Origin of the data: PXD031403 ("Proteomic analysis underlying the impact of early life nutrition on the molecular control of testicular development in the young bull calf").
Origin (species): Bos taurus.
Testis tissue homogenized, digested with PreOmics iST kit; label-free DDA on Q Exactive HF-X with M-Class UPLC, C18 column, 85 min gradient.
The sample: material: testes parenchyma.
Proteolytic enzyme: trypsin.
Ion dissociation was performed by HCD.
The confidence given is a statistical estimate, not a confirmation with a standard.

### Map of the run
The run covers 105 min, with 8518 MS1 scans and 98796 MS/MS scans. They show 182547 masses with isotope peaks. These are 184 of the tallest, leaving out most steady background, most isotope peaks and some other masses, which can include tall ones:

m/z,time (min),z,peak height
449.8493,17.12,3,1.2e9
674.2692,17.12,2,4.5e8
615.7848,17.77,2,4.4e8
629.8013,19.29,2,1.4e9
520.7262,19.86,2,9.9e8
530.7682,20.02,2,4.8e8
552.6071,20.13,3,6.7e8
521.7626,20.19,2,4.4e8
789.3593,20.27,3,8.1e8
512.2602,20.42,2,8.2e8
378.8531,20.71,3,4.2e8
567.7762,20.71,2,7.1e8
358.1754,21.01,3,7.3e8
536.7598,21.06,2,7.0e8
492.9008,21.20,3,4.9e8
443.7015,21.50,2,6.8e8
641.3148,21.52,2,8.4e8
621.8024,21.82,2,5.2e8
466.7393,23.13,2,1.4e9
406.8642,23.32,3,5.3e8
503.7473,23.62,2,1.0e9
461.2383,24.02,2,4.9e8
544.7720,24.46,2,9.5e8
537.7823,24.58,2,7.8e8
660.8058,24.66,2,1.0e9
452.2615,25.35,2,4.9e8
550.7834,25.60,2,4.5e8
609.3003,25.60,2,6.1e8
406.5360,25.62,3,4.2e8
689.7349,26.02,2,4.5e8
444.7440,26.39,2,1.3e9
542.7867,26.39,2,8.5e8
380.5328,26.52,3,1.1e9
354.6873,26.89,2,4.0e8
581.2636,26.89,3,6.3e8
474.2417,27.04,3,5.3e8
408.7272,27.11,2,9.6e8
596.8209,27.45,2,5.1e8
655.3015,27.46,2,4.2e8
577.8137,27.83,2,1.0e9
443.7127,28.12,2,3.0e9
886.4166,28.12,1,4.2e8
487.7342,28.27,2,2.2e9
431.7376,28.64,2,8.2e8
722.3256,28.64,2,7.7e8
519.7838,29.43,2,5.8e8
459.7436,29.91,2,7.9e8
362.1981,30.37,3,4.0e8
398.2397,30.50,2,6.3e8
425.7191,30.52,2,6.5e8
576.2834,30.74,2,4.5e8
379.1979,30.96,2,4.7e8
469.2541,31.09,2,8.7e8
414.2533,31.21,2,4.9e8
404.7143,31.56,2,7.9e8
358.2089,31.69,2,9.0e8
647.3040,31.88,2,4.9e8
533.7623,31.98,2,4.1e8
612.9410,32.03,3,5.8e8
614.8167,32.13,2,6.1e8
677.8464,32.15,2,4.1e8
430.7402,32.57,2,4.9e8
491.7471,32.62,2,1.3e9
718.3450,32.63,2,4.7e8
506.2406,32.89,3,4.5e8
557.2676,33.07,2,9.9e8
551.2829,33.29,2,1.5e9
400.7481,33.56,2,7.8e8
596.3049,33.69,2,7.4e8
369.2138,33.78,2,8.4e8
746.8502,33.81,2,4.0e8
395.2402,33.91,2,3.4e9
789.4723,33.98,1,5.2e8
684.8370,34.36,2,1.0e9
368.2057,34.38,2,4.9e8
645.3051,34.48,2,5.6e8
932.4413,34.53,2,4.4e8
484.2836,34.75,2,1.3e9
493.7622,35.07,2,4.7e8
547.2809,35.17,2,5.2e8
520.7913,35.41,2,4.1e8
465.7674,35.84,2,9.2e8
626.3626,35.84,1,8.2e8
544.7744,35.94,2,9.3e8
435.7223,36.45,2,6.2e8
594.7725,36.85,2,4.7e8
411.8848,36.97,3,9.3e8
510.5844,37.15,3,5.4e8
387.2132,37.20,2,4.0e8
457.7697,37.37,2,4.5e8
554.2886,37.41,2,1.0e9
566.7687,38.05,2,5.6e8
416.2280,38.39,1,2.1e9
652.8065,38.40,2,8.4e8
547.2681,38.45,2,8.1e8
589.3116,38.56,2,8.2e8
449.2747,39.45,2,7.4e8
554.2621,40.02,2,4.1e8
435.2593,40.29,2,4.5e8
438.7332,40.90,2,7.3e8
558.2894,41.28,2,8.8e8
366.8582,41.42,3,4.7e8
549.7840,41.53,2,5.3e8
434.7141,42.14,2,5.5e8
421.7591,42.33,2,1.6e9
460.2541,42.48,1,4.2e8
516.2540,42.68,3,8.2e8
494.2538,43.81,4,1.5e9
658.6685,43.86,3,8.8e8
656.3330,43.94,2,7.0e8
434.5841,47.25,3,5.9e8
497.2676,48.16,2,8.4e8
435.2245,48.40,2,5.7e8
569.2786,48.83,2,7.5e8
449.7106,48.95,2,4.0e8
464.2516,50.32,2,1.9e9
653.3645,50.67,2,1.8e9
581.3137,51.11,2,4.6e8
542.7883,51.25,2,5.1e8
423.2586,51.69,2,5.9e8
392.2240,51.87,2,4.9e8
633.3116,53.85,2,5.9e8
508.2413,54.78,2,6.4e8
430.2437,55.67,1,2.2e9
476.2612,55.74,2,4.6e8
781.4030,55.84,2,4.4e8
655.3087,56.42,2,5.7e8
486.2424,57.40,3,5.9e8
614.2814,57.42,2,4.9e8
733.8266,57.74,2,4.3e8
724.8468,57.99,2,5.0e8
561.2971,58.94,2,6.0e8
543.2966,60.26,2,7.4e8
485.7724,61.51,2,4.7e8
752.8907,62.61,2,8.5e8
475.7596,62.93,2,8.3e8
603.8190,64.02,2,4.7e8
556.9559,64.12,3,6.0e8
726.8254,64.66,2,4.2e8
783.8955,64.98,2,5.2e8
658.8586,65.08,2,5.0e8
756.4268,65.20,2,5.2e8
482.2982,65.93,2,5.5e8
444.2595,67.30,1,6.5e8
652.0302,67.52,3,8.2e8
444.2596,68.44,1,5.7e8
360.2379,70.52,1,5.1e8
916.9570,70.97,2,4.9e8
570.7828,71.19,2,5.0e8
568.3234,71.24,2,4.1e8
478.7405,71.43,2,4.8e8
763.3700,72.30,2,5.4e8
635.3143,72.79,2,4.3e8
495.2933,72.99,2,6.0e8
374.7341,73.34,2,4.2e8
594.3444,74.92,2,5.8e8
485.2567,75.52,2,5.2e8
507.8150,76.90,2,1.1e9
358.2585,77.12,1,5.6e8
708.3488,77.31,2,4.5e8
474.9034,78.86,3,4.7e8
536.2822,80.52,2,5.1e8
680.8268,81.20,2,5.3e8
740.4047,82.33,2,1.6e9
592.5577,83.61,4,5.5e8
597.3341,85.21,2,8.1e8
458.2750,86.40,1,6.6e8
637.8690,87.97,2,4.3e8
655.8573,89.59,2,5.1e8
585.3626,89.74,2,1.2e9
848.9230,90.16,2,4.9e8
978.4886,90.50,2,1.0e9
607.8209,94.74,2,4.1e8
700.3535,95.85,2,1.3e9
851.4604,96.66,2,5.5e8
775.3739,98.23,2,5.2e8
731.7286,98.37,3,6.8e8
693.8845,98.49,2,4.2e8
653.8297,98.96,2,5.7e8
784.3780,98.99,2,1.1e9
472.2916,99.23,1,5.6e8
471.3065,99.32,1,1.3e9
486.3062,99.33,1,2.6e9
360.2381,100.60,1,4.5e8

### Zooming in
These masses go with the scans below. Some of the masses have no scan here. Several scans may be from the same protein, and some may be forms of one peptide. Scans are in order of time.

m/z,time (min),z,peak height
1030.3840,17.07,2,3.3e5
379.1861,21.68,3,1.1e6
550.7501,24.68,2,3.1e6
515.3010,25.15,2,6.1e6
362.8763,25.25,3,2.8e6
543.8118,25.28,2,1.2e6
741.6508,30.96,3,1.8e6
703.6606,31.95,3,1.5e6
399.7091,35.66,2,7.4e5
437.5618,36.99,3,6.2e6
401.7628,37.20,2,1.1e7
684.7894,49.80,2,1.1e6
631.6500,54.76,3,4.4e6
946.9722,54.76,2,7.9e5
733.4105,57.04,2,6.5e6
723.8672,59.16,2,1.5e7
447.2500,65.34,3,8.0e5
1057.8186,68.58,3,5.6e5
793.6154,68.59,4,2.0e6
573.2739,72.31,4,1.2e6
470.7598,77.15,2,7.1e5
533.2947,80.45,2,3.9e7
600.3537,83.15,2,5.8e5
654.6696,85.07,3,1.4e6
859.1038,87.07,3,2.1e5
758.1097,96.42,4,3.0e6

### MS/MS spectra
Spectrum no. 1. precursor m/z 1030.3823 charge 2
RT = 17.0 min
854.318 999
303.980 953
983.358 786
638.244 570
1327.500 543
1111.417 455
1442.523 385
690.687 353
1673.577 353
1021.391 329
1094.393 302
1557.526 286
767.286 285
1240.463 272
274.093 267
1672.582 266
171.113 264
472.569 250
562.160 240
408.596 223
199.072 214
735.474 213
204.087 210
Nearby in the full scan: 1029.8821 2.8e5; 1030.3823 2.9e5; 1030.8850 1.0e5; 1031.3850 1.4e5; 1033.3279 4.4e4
Matched peaks: {"638.244": "y5", "767.286": "y6 +E", "854.318": "y7 +S", "983.358": "y8 +E", "1111.417": "y9 +Q", "1240.463": "y10 +E", "1327.500": "y11 +S", "1442.523": "y12 +D", "1557.526": "y13 +D", "1672.582": "y14 +D", "171.113": "b2 +VA", "1094.393": "y9-17", "1673.577": "y14 M+1"}
Candidate: VASEDDDSEQESEDC(cam)SEK at M+1 (confidence 0.99)
Source protein: 17S U2 SnRNP complex component HTATSF1 (HTATSF1, A0A3Q1ML81)

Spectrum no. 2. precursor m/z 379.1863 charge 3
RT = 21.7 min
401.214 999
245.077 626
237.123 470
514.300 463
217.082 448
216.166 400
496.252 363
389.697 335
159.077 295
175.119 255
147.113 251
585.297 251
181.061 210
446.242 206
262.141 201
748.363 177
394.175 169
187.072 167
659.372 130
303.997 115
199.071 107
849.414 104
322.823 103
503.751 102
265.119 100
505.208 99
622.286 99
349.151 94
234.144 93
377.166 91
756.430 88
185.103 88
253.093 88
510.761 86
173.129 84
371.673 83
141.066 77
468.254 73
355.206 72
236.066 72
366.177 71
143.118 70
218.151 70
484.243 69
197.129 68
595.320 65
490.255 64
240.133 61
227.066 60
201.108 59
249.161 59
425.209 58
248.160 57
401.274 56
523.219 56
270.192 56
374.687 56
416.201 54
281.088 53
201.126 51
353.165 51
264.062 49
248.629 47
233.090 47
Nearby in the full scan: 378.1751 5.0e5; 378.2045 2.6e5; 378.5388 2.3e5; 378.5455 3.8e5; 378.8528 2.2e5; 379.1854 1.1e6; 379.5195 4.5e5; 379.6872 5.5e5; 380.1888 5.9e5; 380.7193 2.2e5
Matched peaks: {"147.113": "y1 +K", "234.144": "y2 +S", "394.175": "y3 +C(cam)", "523.219": "y4 +E", "622.286": "y5 +V", "389.697": "y6^2 +R", "446.242": "y7^2 +L", "503.751": "y8^2 +D", "245.077": "b2 +ED", "505.208": "y4-18", "227.066": "b2-18", "496.252": "b4-18", "248.629": "b4-18^2", "595.320": "b5-18", "217.082": "a2"}
Candidate: EDLRVEC(cam)SK (confidence 0.99)
Source protein: 17S U2 SnRNP complex component HTATSF1 (HTATSF1, A0A3Q1ML81)

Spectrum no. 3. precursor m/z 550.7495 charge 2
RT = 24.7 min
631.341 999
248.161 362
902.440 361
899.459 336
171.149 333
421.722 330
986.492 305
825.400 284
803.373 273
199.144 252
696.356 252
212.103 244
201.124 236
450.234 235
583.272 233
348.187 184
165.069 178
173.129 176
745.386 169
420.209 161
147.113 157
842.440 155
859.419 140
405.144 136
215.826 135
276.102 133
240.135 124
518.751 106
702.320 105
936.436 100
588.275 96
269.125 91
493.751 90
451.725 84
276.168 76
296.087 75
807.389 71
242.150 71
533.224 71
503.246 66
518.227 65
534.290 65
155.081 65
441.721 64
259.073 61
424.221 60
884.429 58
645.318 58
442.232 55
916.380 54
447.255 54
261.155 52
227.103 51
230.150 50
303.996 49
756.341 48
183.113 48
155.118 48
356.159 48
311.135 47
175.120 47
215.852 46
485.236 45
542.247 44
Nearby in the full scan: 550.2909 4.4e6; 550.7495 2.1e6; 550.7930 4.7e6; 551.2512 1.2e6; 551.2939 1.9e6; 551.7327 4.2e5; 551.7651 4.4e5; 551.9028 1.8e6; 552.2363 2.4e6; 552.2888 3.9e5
Matched peaks: {"147.113": "y1 +K", "248.161": "y2 +T", "420.209": "y4 +GD", "583.272": "y5 +Y", "696.356": "y6 +L", "825.400": "y7 +E", "276.102": "b2 +M(ox)Q", "405.144": "b3 +E", "518.227": "b4 +L", "230.150": "y2-18", "807.389": "y7-18", "936.436": "y8-17", "212.103": "b2-64", "259.073": "b2-17", "518.751": "prec-64^2"}
Candidate: M(ox)QELYGDTK (confidence 0.99)
Source protein: 17S U2 SnRNP complex component HTATSF1 (HTATSF1, A0A3Q1ML81)
Likely co-fragmented peptide: LSGPNPSVSNK (2+, m/z 550.29): b2 201.124, y2 261.155, y3 348.187, y4 447.255, y5 534.290, y6 631.341, y7 745.386, y8 842.440, y9 899.459, y10 986.492

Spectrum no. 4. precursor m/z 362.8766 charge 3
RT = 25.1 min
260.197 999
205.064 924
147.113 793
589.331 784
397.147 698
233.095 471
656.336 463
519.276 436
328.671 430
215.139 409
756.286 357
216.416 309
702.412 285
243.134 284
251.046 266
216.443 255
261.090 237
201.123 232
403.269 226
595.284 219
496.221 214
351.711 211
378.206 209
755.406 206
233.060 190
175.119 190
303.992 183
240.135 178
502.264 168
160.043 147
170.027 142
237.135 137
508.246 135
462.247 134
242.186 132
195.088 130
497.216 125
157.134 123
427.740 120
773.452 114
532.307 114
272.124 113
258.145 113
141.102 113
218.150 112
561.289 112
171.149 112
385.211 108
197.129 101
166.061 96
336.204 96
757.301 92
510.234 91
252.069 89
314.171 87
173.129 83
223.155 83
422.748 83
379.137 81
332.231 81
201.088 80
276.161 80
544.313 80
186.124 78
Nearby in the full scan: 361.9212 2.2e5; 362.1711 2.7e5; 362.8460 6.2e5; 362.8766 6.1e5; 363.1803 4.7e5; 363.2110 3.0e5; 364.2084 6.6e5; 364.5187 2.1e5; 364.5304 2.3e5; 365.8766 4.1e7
Matched peaks: {"147.113": "y1 +K", "332.231": "y2 +K(cam)", "403.269": "y3 +A", "532.307": "y4 +E", "589.331": "y5 +G", "702.412": "y6 +L", "351.711": "y6^2", "773.452": "y7 +A", "422.748": "y8^2 +A", "243.134": "b2 +LE", "314.171": "b3 +A", "385.211": "b4 +A", "258.145": "y4-17^2", "462.247": "b9-17^2", "215.139": "a2", "272.124": "int EAA"}
Candidate: LEAALGEAK(cam)K (confidence 0.90)
Source protein: Prelamin-A/C (LMNA, A0AAA9SIS5)

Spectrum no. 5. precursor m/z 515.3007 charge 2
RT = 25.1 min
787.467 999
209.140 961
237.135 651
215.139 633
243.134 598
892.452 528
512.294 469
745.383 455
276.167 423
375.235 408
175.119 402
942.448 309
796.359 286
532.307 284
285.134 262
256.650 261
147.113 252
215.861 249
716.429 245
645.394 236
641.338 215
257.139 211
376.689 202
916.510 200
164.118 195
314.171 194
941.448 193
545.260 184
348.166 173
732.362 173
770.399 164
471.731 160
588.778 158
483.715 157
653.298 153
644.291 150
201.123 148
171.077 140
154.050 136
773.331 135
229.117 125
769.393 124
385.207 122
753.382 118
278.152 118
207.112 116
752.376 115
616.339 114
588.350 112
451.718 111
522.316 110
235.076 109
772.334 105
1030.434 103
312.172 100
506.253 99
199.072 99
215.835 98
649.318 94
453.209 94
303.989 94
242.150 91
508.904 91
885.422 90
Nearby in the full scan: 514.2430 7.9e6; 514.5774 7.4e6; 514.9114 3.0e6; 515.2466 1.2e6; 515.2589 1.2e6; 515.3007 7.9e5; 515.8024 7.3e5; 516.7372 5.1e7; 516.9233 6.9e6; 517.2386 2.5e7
Compared with scan 4, the neutral mass is about 57.02 Da lighter. The peaks in common include scan 4's b2, b3, b4 and y1. Shifted by that mass: scan 4's y5 to 532.307, y6 to 645.394, y7 to 716.429.
Matched peaks: {"147.113": "y1 +K", "532.307": "y5", "645.394": "y6 +L", "716.429": "y7 +A", "787.467": "y8 +A", "916.510": "y9 +E", "243.134": "b2 +LE", "314.171": "b3 +A", "385.207": "b4 +A", "215.139": "a2", "242.150": "int ALG"}
Candidate: LEAALGEAKK (confidence 0.99)
Source protein: Prelamin-A/C (LMNA, A0AAA9SIS5)
Likely co-fragmented peptide: HVESFGDQEHVTR (3+, m/z 514.24): y1 175.119, b2 237.135, y2 276.167, y3 375.235, b4 453.209, y4 512.294, y5 641.338, y6 769.393, y8 941.448

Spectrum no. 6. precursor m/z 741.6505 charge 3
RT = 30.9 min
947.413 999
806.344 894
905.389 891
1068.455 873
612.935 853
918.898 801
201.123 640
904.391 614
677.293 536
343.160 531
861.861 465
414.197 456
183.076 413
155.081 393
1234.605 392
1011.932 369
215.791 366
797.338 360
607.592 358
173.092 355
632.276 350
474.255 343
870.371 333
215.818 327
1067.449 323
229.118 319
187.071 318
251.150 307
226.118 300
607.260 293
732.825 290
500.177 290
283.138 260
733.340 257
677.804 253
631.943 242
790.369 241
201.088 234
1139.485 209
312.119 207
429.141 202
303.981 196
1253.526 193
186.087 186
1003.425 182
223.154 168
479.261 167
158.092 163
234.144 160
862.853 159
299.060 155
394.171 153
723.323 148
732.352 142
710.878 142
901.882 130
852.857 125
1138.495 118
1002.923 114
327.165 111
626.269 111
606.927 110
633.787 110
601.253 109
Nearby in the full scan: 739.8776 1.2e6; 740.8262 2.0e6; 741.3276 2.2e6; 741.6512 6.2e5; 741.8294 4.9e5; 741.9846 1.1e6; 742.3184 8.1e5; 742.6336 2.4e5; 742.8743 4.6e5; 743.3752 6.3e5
Matched peaks: {"234.144": "y2 +SK", "633.787": "y10^2", "677.293": "y11^2 +S", "806.344": "y13^2 +EE", "870.371": "y14^2 +Q", "918.898": "y15^2 +P", "947.413": "y16^2 +G", "631.943": "y16^3", "1011.932": "y17^2 +E", "201.088": "b2 +EA", "732.825": "y12-18^2", "797.338": "y13-18^2", "861.861": "y14-17^2", "1002.923": "y17-18^2", "1003.425": "y17-17^2", "183.076": "b2-18", "312.119": "b3-18", "173.092": "a2", "283.138": "int GPQ", "632.276": "y16^3 M+1"}
Candidate: EAEGPQEESEESC(cam)LERESK (confidence 0.90)
Source protein: 17S U2 SnRNP complex component HTATSF1 (HTATSF1, A0A3Q1ML81)

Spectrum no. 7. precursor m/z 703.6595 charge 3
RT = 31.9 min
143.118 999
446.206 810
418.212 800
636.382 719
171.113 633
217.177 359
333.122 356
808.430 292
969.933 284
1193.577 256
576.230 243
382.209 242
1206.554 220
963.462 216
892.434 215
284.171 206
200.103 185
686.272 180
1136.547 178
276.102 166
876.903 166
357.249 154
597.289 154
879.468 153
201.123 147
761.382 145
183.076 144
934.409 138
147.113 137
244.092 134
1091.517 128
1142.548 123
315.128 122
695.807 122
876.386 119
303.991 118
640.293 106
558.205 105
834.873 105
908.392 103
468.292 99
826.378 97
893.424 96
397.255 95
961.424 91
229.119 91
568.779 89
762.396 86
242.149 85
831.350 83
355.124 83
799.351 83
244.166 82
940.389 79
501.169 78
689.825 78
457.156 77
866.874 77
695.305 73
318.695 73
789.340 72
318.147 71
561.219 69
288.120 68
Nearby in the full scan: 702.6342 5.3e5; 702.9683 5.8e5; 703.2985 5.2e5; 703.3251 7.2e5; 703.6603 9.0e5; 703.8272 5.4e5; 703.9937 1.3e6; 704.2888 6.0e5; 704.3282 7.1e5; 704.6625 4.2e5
Matched peaks: {"147.113": "y1 +K", "284.171": "y2 +H", "397.255": "y3 +L", "468.292": "y4 +A", "636.382": "y6 +PA", "318.695": "y6^2", "808.430": "y8 +GD", "879.468": "y9 +A", "1136.547": "y11 +PC(cam)", "568.779": "y11^2", "1193.577": "y12 +G", "597.289": "y12^2", "689.825": "y14^2 +GQ", "826.378": "y17^2 +GSE", "876.903": "y18^2 +T", "934.409": "y19^2 +D", "969.933": "y20^2 +A", "171.113": "b2 +AV", "242.149": "b3 +A", "961.424": "y20-17^2", "143.118": "a2", "244.092": "int AGD", "288.120": "int ADT", "315.128": "int EGQ"}
Candidate: AVADTGSEGQGPC(cam)AGDPAALHK (confidence 0.99)
Source protein: Zinc fingers and homeoboxes 3 (ZHX3, A0ABI0NPU6)

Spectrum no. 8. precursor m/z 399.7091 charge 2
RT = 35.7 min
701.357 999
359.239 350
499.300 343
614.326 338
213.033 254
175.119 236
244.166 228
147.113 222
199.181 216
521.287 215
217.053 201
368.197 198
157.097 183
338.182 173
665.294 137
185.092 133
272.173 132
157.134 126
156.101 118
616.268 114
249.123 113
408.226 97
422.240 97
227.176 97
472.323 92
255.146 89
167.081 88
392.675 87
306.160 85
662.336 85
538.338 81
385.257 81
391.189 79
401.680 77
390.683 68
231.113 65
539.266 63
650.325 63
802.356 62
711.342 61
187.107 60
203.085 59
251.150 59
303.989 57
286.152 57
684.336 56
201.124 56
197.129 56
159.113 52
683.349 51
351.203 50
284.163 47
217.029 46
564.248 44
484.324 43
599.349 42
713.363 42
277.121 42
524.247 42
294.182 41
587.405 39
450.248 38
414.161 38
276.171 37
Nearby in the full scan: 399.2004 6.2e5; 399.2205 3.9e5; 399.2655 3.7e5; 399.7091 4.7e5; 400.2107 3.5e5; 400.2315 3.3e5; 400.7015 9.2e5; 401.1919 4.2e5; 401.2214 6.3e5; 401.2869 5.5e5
Matched peaks: {"175.119": "y1 +R", "272.173": "y2 +P", "385.257": "y3 +L", "499.300": "y4 +N", "614.326": "y5 +D", "701.357": "y6 +S", "185.092": "b2 +PS", "414.161": "b4 +DN", "255.146": "y2-17", "683.349": "y6-18", "684.336": "y6-17", "167.081": "b2-18", "157.097": "a2", "391.189": "prec-17^2"}
Candidate: PSDNLPR (confidence 0.99)
Source protein: 2',3'-cyclic-nucleotide 3'-phosphodiesterase (CNP, P06623)

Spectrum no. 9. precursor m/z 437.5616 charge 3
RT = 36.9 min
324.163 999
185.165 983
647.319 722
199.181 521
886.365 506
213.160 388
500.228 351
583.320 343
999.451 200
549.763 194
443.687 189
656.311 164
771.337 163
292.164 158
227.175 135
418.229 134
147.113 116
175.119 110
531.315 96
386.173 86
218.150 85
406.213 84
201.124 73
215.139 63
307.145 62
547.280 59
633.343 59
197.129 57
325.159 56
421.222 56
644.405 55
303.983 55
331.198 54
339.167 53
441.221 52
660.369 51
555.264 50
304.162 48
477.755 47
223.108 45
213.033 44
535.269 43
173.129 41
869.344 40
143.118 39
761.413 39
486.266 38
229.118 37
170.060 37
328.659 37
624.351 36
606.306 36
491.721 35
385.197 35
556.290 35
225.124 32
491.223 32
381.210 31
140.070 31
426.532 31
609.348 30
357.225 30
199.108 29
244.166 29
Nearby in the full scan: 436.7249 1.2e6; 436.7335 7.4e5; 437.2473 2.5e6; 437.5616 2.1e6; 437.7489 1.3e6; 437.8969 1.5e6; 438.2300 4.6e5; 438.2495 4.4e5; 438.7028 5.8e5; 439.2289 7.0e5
Matched peaks: {"175.119": "y1 +R", "304.162": "y2 +E", "441.221": "y3 +H", "555.264": "y4 +N", "656.311": "y5 +T", "328.659": "y5^2", "771.337": "y6 +D", "386.173": "y6^2", "886.365": "y7 +D", "443.687": "y7^2", "999.451": "y8 +L", "500.228": "y8^2", "549.763": "y9^2 +V", "606.306": "y10^2 +L", "213.160": "b2 +VL", "869.344": "y7-17", "491.223": "y8-18^2", "185.165": "a2", "201.124": "int LD-28", "229.118": "int LD", "491.721": "y8-18^2 M+1"}
Candidate: VLVLDDTNHER (confidence 0.99)
Source protein: 2',3'-cyclic-nucleotide 3'-phosphodiesterase (CNP, P06623)

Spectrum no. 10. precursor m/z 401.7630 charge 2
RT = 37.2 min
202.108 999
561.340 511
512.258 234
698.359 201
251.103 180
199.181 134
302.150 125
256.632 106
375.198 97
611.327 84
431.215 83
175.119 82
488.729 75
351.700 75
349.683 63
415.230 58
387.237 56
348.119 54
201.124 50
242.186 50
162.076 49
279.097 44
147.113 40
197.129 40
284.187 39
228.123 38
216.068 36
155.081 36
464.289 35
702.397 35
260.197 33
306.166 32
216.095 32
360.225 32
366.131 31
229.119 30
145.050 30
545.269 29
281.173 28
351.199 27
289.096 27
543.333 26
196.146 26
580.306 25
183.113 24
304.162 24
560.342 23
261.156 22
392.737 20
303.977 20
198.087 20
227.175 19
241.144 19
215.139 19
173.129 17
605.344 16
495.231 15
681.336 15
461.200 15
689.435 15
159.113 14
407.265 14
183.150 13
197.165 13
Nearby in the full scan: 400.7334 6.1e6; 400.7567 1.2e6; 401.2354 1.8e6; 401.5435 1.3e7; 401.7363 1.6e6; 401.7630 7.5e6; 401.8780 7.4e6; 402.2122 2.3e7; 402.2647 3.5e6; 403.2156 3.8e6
Matched peaks: {"147.113": "y1 +K", "260.197": "y2 +L", "407.265": "y3 +F", "464.289": "y4 +G", "561.340": "y5 +P", "281.173": "y5^2", "689.435": "y6 +K", "242.186": "b2 +LK", "543.333": "b5 +PGF"}
Candidate: LKPGFLK (confidence 0.99)
Source protein: Glutathione S-transferase Mu 1 (GSTM1, Q9N0V4)
Likely co-fragmented peptide: ILDYSVHAER (3+, m/z 401.54): y1 175.119, b2 227.175, y2 304.162, y3 375.198, y4 512.258, y5 611.327, y6 698.359

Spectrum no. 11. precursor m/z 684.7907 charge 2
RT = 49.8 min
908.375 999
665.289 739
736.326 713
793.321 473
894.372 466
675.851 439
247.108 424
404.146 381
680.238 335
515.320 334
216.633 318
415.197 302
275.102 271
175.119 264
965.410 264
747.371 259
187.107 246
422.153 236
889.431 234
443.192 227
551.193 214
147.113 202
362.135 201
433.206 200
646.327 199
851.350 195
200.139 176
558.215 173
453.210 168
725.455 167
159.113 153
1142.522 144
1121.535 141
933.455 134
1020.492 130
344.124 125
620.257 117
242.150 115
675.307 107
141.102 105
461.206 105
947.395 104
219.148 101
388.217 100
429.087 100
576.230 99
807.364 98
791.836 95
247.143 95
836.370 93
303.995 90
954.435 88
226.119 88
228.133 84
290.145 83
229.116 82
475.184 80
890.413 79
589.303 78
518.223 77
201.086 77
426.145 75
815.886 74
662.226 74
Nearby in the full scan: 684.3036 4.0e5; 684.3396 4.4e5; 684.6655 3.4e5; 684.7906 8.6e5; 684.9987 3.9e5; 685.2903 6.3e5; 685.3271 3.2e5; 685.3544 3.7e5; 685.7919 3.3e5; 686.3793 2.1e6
Matched peaks: {"175.119": "y1 +R", "290.145": "y2 +D", "453.210": "y3 +Y", "665.289": "y5 +PD", "736.326": "y6 +A", "851.350": "y7 +D", "908.375": "y8 +G", "275.102": "b2 +(pyro)-QY", "362.135": "b3 +S", "461.206": "b4 +V", "518.223": "b5 +G", "344.124": "b3-18", "443.192": "b4-18", "247.108": "a2", "433.206": "a4"}
Candidate: (pyro)-QYSVGDAPDYDR (confidence 0.99)
Source protein: Glutathione S-transferase Mu 1 (GSTM1, Q9N0V4)
Likely co-fragmented peptide: VFTSWTGGGAAASR (2+, m/z 684.34): b2 247.143, y7 589.303, y8 646.327, y9 747.371, y10 933.455, y11 1020.492, y12 1121.535

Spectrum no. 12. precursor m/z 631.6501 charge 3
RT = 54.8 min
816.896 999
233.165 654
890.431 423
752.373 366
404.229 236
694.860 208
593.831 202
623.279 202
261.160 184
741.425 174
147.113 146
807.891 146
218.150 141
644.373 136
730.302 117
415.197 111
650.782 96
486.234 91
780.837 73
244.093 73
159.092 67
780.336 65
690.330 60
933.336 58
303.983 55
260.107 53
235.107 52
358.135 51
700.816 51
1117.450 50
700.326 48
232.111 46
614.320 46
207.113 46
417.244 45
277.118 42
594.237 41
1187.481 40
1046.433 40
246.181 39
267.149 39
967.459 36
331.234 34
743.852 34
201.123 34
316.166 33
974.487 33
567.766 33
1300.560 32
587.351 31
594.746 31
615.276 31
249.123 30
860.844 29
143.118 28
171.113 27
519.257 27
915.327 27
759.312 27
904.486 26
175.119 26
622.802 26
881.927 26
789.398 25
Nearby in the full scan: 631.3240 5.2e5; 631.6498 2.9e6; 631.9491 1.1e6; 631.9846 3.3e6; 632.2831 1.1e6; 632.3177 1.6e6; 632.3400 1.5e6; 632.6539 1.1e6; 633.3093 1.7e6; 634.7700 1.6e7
Matched peaks: {"147.113": "y1 +K", "246.181": "y2 +V", "417.244": "y4 +GN", "587.351": "y6 +GL", "644.373": "y7 +G", "593.831": "y12^2", "694.860": "y14^2 +SD", "752.373": "y15^2 +D", "816.896": "y16^2 +E", "890.431": "y17^2 +F", "261.160": "b2 +LF", "807.891": "y16-18^2", "233.165": "a2", "143.118": "int GL-28", "171.113": "int GL", "201.123": "int TV", "249.123": "int FE-28", "277.118": "int FE"}
Candidate: LFEDSDERGTVGGLGNVK (confidence 0.99)
Source protein: 17S U2 SnRNP complex component HTATSF1 (HTATSF1, A0A3Q1ML81)

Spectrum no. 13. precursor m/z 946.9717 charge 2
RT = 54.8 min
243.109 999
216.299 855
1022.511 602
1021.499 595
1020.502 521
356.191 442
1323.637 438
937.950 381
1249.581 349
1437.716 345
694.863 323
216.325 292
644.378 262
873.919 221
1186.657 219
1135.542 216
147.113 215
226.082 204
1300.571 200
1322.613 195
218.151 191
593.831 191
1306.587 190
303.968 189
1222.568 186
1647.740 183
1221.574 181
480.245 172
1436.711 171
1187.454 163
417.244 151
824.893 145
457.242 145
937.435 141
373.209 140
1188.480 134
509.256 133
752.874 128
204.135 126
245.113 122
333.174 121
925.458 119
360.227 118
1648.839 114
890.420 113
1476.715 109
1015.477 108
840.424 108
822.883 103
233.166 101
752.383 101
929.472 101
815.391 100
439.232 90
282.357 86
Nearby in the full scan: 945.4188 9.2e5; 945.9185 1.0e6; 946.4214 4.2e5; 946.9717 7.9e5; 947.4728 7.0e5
Same neutral mass as scan 12, in a different charge state and at about the same time. Shared peaks include that scan's y1, y4, y7, y12^2, y14^2, y15^2 and y17^2.
Matched peaks: {"147.113": "y1 +K", "360.227": "y3 +NV", "417.244": "y4 +G", "644.378": "y7 +GGL", "1186.657": "y12", "593.831": "y12^2", "694.863": "y14^2 +SD", "752.383": "y15^2 +D", "890.420": "y17^2 +FE", "1249.581": "b11", "1306.587": "b12 +G", "1476.715": "b14 +GL", "1647.740": "b16 +GN", "873.919": "b17^2 +V", "815.391": "b16-18^2", "233.166": "a2", "1221.574": "a11", "937.950": "prec-18^2", "1222.568": "a11 M+1"}
Candidate: LFEDSDERGTVGGLGNVK (confidence 0.99)
Source protein: 17S U2 SnRNP complex component HTATSF1 (HTATSF1, A0A3Q1ML81)

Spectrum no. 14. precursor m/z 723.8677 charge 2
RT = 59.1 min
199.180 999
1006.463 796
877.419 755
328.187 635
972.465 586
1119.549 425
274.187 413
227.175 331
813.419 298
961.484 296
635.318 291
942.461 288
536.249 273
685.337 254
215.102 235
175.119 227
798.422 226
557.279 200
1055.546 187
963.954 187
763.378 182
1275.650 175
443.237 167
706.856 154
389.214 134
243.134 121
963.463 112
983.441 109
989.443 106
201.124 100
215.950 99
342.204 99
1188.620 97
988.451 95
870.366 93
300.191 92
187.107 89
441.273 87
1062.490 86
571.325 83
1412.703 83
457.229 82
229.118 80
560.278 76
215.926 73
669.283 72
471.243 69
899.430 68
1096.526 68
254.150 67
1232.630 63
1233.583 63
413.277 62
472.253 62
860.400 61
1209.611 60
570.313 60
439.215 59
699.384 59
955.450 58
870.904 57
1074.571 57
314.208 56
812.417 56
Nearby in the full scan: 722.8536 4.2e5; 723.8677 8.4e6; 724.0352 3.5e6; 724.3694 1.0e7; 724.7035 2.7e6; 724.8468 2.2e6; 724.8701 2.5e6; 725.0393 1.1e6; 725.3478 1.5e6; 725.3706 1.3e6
Matched peaks: {"175.119": "y1 +R", "274.187": "y2 +V", "389.214": "y3 +D", "536.249": "y4 +M(ox)", "635.318": "y5 +V", "763.378": "y6 +Q", "877.419": "y7 +N", "439.215": "y7^2", "1006.463": "y8 +E", "1119.549": "y9 +L", "560.278": "y9^2", "1232.630": "y10 +I", "215.102": "b2 +VD", "328.187": "b3 +I", "441.273": "b4 +L", "570.313": "b5 +E", "812.417": "b7 +NQ", "472.253": "y4-64", "813.419": "y7-64", "860.400": "y7-17", "942.461": "y8-64", "988.451": "y8-18", "989.443": "y8-17", "1055.546": "y9-64", "187.107": "a2", "300.191": "a3", "413.277": "a4", "199.180": "int IL-28", "201.124": "int DI-28", "227.175": "int IL", "229.118": "int DI", "243.134": "int LE", "342.204": "int DIL", "471.243": "int DILE"}
Candidate: VDILENQVM(ox)DVR (confidence 0.65); VDLLENQVM(ox)DVR (confidence 0.35)
These differ only by I and L, which have the same mass.
Source protein: Glutathione S-transferase Mu 1 (GSTM1, Q9N0V4)

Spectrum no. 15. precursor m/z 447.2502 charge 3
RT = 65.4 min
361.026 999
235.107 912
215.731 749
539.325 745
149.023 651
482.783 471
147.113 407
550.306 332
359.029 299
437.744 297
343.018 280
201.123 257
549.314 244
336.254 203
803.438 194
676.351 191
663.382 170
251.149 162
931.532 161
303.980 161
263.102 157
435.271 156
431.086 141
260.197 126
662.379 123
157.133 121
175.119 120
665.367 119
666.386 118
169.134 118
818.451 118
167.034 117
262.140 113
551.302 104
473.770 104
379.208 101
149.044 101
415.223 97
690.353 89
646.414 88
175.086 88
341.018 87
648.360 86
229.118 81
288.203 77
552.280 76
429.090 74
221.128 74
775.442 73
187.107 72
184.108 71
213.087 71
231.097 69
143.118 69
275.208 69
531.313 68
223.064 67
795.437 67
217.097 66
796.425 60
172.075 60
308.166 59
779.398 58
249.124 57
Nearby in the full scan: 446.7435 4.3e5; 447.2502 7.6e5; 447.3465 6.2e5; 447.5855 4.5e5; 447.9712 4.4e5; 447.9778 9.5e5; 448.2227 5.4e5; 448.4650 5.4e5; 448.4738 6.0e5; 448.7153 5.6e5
Matched peaks: {"147.113": "y1 +K", "275.208": "y2 +K", "482.783": "y8^2", "539.325": "y9^2 +I", "263.102": "b2 +DF", "235.107": "a2"}
Candidate: DFISRFEGLKK (confidence 0.55); something unlisted (confidence 0.45)
Source protein: Glutathione S-transferase Mu 1 (GSTM1, Q9N0V4), if the peptide is right

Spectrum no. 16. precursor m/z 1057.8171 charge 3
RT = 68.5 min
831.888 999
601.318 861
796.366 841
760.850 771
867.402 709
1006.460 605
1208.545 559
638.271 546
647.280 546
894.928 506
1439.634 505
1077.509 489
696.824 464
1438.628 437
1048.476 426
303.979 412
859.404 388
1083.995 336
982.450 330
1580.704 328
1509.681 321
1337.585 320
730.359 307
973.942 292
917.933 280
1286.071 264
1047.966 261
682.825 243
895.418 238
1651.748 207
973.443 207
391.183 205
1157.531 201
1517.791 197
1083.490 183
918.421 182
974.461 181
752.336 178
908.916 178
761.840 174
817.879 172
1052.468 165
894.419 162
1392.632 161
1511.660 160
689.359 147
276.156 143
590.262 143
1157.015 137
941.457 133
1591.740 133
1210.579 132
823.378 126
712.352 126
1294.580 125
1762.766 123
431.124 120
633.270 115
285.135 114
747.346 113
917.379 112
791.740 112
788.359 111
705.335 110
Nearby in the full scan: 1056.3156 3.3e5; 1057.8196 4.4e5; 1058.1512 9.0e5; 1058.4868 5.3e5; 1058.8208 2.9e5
Matched peaks: {"276.156": "y2 +EK", "391.183": "y3 +D", "601.318": "y5 +PI", "730.359": "y6 +E", "859.404": "y7 +E", "1006.460": "y8 +F", "1077.509": "y9 +A", "1208.545": "y10 +M", "1337.585": "y11 +E", "1438.628": "y12 +T", "1509.681": "y13 +A", "1580.704": "y14 +A", "1651.748": "y15 +A", "285.135": "b2 +HF", "638.271": "b5 +SEH", "590.262": "b11^2", "647.280": "b12^2 +N", "1392.632": "b13 +V", "696.824": "b13^2", "760.850": "b14^2 +Q", "1591.740": "b15 +A", "796.366": "b15^2", "831.888": "b16^2 +A", "867.402": "b17^2 +A", "917.933": "b18^2 +T", "982.450": "b19^2 +E", "1047.966": "b20^2 +M", "1083.490": "b21^2 +A", "1157.015": "b22^2 +F", "1286.071": "b24^2 +EE", "712.352": "y6-18", "817.879": "y15-17^2", "1762.766": "y16-17", "752.336": "b14-17^2", "823.378": "b16-17^2", "908.916": "b18-18^2", "973.443": "b19-18^2", "973.942": "b19-17^2", "1439.634": "b27-18^2", "1048.476": "b20^2 M+1", "1083.995": "b21^2 M+1"}
Candidate: HFSEHPGTSQANVQAAATEMAFEEPIDEK (confidence 0.99)
Source protein: 17S U2 SnRNP complex component HTATSF1 (HTATSF1, A0A3Q1ML81)

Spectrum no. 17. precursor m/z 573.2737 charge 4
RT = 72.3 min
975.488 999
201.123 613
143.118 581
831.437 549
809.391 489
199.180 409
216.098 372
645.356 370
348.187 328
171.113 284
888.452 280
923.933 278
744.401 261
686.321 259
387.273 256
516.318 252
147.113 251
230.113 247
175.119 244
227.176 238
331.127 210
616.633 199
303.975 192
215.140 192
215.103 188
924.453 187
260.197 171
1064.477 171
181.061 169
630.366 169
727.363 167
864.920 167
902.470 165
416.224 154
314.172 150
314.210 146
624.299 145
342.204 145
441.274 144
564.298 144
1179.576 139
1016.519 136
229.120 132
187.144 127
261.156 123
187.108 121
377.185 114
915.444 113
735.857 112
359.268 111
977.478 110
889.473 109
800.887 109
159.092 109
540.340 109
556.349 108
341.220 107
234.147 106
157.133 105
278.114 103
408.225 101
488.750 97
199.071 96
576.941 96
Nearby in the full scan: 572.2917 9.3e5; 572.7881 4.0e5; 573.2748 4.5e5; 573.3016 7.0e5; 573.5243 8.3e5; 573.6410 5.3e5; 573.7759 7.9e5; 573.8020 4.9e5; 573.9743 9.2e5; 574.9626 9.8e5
Matched peaks: {"147.113": "y1 +K", "261.156": "y2 +N", "408.225": "y3 +F", "624.299": "y5 +TD", "1064.477": "y9", "686.321": "y12^2 +GHL", "735.857": "y13^2 +V", "809.391": "y14^2 +F", "923.933": "y16^2 +TQ", "216.098": "b2 +SQ", "331.127": "b3 +D", "800.887": "y14-17^2", "915.444": "y16-17^2", "199.071": "b2-17", "377.185": "int TQF"}
Candidate: SQDITQFVGHLSSEHTDFNK (confidence 0.99)
Source protein: Zinc fingers and homeoboxes 3 (ZHX3, A0ABI0NPU6)
Likely co-fragmented peptide: AVSGWEEVLR (2+, m/z 573.30): b2 171.113, y1 175.119, y3 387.273, y4 516.318, y5 645.356, y6 831.437, y8 975.488

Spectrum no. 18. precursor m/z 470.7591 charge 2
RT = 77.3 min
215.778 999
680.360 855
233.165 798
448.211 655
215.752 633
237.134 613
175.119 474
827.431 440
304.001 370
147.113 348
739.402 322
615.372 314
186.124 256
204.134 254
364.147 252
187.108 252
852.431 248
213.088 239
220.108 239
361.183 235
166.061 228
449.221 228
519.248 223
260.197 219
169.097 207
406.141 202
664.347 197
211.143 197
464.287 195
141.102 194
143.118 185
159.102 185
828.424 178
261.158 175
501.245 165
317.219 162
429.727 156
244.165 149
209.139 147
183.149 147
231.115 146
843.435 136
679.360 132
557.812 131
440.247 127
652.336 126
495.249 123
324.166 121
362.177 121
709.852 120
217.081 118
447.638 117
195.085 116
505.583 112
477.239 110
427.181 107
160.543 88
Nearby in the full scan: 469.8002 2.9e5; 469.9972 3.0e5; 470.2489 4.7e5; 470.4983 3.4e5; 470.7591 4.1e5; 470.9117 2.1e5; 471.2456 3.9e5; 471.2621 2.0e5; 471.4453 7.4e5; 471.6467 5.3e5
Matched peaks: {"147.113": "y1 +K", "204.134": "y2 +G", "317.219": "y3 +L", "464.287": "y4 +F", "680.360": "y6 +SE", "827.431": "y7 +F", "261.158": "b2 +LF", "477.239": "b4 +SE", "186.124": "y2-18", "187.108": "y2-17", "233.165": "a2"}
Candidate: LFSEFLGK (confidence 0.99)
Source protein: Glutathione S-transferase Mu 1 (GSTM1, Q9N0V4)

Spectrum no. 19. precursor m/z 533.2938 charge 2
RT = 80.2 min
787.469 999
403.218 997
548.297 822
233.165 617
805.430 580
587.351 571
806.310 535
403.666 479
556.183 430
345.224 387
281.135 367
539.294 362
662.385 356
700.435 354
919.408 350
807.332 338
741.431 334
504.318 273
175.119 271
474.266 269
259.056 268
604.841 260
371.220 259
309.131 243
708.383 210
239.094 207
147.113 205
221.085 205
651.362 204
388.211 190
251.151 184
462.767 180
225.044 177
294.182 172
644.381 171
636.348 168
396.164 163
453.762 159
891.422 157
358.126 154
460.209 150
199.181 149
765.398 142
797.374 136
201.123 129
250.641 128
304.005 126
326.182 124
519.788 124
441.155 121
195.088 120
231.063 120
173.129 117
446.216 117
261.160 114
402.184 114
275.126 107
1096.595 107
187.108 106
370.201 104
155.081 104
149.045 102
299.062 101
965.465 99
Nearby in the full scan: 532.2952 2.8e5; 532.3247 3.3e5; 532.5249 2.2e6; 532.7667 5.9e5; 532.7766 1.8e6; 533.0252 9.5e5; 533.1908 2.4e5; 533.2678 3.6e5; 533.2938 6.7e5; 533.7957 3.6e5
Matched peaks: {"147.113": "y1 +K", "651.362": "y5", "326.182": "y5^2", "708.383": "y6 +G", "805.430": "y7 +P", "403.218": "y7^2", "261.160": "b2 +FL", "294.182": "y5-64^2", "644.381": "y6-64", "741.431": "y7-64", "371.220": "y7-64^2", "233.165": "a2"}
Candidate: FLPGPLFM(ox)K (confidence 0.99)
Source protein: Glutathione S-transferase Mu 1 (GSTM1, Q9N0V4)
Likely co-fragmented peptide: IHHGMDDLIGGGHSILEGLR (4+, m/z 532.52): y1 175.119, b2 251.151, y3 345.224, b3 388.211, y4 474.266, y5 587.351, y6 700.435, y7 787.469, b8 919.408

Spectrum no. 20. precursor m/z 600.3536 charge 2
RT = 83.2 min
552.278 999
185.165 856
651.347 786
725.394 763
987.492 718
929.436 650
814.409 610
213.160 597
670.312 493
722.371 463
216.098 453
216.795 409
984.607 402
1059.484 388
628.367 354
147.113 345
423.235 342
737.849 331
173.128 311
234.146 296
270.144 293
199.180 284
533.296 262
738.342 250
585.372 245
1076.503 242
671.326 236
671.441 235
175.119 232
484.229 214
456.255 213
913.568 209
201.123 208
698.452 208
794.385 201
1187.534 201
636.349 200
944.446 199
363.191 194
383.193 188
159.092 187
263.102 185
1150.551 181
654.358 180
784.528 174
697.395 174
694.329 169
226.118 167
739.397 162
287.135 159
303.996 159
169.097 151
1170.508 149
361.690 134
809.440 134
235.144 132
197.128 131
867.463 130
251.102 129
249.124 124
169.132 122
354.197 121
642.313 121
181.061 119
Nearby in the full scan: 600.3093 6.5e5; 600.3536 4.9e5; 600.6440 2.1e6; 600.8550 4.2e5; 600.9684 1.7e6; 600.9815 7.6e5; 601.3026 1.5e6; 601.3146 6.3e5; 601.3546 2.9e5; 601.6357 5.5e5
Matched peaks: {"147.113": "y1 +K", "671.441": "y6", "784.528": "y7 +I", "913.568": "y8 +E", "984.607": "y9 +A", "216.098": "b2 +SQ", "287.135": "b3 +A"}
Candidate: SQAEIINAILK (confidence 0.90)
Source protein: HEAT repeat containing 3 (HEATR3, A0AAA9S0G4)
Likely co-fragmented peptide: GRELPTAFDYVEFTR (3+, m/z 600.97): y1 175.119, y3 423.235, b4 456.255, y4 552.278, y5 651.347, b6 654.358, b7 725.394, y6 814.409, y7 929.436, b9 987.492, y8 1076.503, b10 1150.551

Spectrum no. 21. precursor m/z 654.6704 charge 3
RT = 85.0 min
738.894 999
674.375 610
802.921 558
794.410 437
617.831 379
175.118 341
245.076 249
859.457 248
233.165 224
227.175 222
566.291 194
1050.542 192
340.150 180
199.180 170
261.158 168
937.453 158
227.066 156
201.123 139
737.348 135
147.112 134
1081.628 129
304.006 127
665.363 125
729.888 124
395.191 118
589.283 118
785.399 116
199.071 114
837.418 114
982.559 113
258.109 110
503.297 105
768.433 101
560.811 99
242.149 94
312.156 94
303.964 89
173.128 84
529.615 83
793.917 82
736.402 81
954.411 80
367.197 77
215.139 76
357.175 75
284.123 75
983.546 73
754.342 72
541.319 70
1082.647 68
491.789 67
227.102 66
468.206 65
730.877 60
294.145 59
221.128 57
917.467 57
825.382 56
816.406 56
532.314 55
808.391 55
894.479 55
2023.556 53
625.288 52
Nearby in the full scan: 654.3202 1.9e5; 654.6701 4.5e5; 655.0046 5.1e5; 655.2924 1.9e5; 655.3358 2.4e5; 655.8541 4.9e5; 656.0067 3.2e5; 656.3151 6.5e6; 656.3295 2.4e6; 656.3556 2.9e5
Matched peaks: {"175.118": "y1 +R", "566.291": "y4 +YID", "665.363": "y5 +V", "736.402": "y6 +A", "503.297": "y8^2 +RL", "560.811": "y9^2 +D", "617.831": "y10^2 +N", "674.375": "y11^2 +L", "738.894": "y12^2 +E", "802.921": "y13^2 +Q", "859.457": "y14^2 +L", "245.076": "b2 +ED", "729.888": "y12-18^2", "793.917": "y13-18^2", "794.410": "y13-17^2", "227.066": "b2-18", "340.150": "b3-18", "468.206": "b4-18", "242.149": "int LQ", "258.109": "int QE", "357.175": "int DLQ"}
Candidate: EDLQELNDRLAVYIDR (confidence 0.99)
Source protein: Prelamin-A/C (LMNA, A0AAA9SIS5)

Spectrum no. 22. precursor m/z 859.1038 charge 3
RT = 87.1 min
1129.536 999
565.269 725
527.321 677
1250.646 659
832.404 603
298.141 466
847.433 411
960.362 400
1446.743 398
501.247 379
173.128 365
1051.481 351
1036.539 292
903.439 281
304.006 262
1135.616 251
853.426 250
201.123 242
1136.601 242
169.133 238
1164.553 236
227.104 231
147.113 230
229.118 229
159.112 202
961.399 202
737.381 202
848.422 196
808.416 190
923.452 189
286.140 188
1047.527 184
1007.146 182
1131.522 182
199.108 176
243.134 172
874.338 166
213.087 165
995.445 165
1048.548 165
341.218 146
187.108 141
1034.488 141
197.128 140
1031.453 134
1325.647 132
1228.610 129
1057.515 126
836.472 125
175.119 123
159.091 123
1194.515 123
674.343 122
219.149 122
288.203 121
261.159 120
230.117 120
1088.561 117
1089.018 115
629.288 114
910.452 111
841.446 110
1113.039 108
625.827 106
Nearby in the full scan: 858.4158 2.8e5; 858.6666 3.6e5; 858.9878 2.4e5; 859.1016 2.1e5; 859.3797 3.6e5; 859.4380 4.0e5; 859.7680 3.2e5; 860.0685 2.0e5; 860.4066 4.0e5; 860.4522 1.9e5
Matched peaks: {"147.113": "y1 +K", "501.247": "y4 +PPC(cam)", "832.404": "y7 +PFS", "903.439": "y8 +A", "1129.536": "y10 +PE", "565.269": "y10^2", "1228.610": "y11 +V", "1325.647": "y12 +P", "1088.561": "y20^2", "923.452": "b10", "1036.539": "b11 +L", "1135.616": "b12 +V", "1250.646": "b13 +D", "625.827": "b13^2", "674.343": "b14^2 +P", "1446.743": "b15 +V", "853.426": "prec-17^3", "298.141": "int PEA", "629.288": "int PEAPFS"}
Candidate: AALSGEHGSLLVDPVPEAPFSPPC(cam)K (confidence 0.90)
Source protein: Zinc fingers and homeoboxes 3 (ZHX3, A0ABI0NPU6)

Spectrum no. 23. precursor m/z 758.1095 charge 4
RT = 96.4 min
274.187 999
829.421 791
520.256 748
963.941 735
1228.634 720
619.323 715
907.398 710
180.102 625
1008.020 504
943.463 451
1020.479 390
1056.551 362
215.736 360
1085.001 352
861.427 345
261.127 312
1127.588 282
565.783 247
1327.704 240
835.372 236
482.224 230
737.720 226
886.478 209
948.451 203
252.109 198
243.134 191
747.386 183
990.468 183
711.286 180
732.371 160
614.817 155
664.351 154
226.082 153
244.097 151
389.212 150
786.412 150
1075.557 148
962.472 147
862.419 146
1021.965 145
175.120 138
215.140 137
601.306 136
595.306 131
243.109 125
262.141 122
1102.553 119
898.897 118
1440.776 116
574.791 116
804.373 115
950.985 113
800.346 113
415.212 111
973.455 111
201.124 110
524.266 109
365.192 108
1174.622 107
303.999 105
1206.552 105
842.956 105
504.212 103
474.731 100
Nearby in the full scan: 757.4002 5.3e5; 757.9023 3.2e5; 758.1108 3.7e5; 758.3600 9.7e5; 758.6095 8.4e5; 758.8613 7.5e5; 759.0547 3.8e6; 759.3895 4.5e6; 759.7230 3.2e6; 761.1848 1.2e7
Matched peaks: {"175.120": "y1 +R", "274.187": "y2 +V", "389.212": "y3 +D", "520.256": "y4 +M", "619.323": "y5 +V", "747.386": "y6 +Q", "861.427": "y7 +N", "990.468": "y8 +E", "252.109": "b2 +HN", "365.192": "b3 +L", "711.286": "b6 +C(cam)GE", "800.346": "b13^2", "907.398": "b15^2 +VD", "963.941": "b16^2 +I", "1020.479": "b17^2 +L", "1085.001": "b18^2 +E", "804.373": "b20^3 +NQ", "601.306": "y5-18", "973.455": "y8-17", "215.140": "int LE-28", "243.109": "int NQ", "243.134": "int LE"}
Candidate: HNLC(cam)GETEEEMIRVDILENQVMDVR (confidence 0.99)
Source protein: Glutathione S-transferase Mu 1 (GSTM1, Q9N0V4)
Likely co-fragmented peptide: LM(ox)NESLMLVTALNPHIGYDK (3+, m/z 759.05): b2 261.127, y2 262.141, y4 482.224, b4 504.212, y5 595.306, y6 732.371, y7 829.421, b7 835.372, y8 943.463, b8 948.451, y9 1056.551, y10 1127.588, y11 1228.634, y12 1327.704

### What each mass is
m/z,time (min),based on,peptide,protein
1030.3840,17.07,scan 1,VASEDDDSEQESEDC(cam)SEK at M+1,HTATSF1
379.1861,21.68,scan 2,EDLRVEC(cam)SK,HTATSF1
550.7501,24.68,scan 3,M(ox)QELYGDTK,HTATSF1
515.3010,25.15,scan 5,LEAALGEAKK,LMNA
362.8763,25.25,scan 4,LEAALGEAK(cam)K,LMNA
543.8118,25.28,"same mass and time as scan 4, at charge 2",LEAALGEAK(cam)K,LMNA
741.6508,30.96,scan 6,EAEGPQEESEESC(cam)LERESK,HTATSF1
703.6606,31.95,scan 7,AVADTGSEGQGPC(cam)AGDPAALHK,ZHX3
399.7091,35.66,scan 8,PSDNLPR,CNP
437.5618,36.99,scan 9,VLVLDDTNHER,CNP
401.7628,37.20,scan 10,LKPGFLK,GSTM1
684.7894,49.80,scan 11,(pyro)-QYSVGDAPDYDR,GSTM1
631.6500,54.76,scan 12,LFEDSDERGTVGGLGNVK,HTATSF1
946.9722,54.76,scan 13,LFEDSDERGTVGGLGNVK,HTATSF1
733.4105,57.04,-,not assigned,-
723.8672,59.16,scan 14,VDILENQVM(ox)DVR (I or L uncertain),GSTM1
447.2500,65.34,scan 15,DFISRFEGLKK (uncertain),"GSTM1, if the peptide is right"
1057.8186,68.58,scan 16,HFSEHPGTSQANVQAAATEMAFEEPIDEK,HTATSF1
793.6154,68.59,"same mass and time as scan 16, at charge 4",HFSEHPGTSQANVQAAATEMAFEEPIDEK,HTATSF1
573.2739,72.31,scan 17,SQDITQFVGHLSSEHTDFNK,ZHX3
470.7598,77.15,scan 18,LFSEFLGK,GSTM1
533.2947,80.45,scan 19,FLPGPLFM(ox)K,GSTM1
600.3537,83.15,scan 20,SQAEIINAILK,HEATR3
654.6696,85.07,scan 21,EDLQELNDRLAVYIDR,LMNA
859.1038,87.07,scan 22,AALSGEHGSLLVDPVPEAPFSPPC(cam)K,ZHX3
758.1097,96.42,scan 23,HNLC(cam)GETEEEMIRVDILENQVMDVR,GSTM1

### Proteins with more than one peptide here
- Scans 1, 2, 3, 6, 12, 13 and 16: 6 peptides of 17S U2 SnRNP complex component HTATSF1 (HTATSF1, A0A3Q1ML81). These scans cover residues 18-26, 289-297, 401-429, 457-475, 555-572 and 733-750 of its 773 residues.
- Scans 4, 5 and 21: 2 peptides of Prelamin-A/C (LMNA, A0AAA9SIS5). These scans cover residues 33-48 and 172-181 of its 716 residues.
- Scans 7, 17 and 22: 3 peptides of Zinc fingers and homeoboxes 3 (ZHX3, A0ABI0NPU6). These scans cover residues 86-105, 552-576 and 881-902 of its 968 residues.
- Scans 8 and 9: 2 peptides of 2',3'-cyclic-nucleotide 3'-phosphodiesterase (CNP, P06623). These scans cover residues 97-107 and 298-304 of its 400 residues.
- Scans 10, 11, 14, 18, 19 and 23: 6 peptides of Glutathione S-transferase Mu 1 (GSTM1, Q9N0V4). These scans cover residues 32-43, 84-108, 123-129, 137-144 and 203-211 of its 218 residues. Scan 15 may belong here too.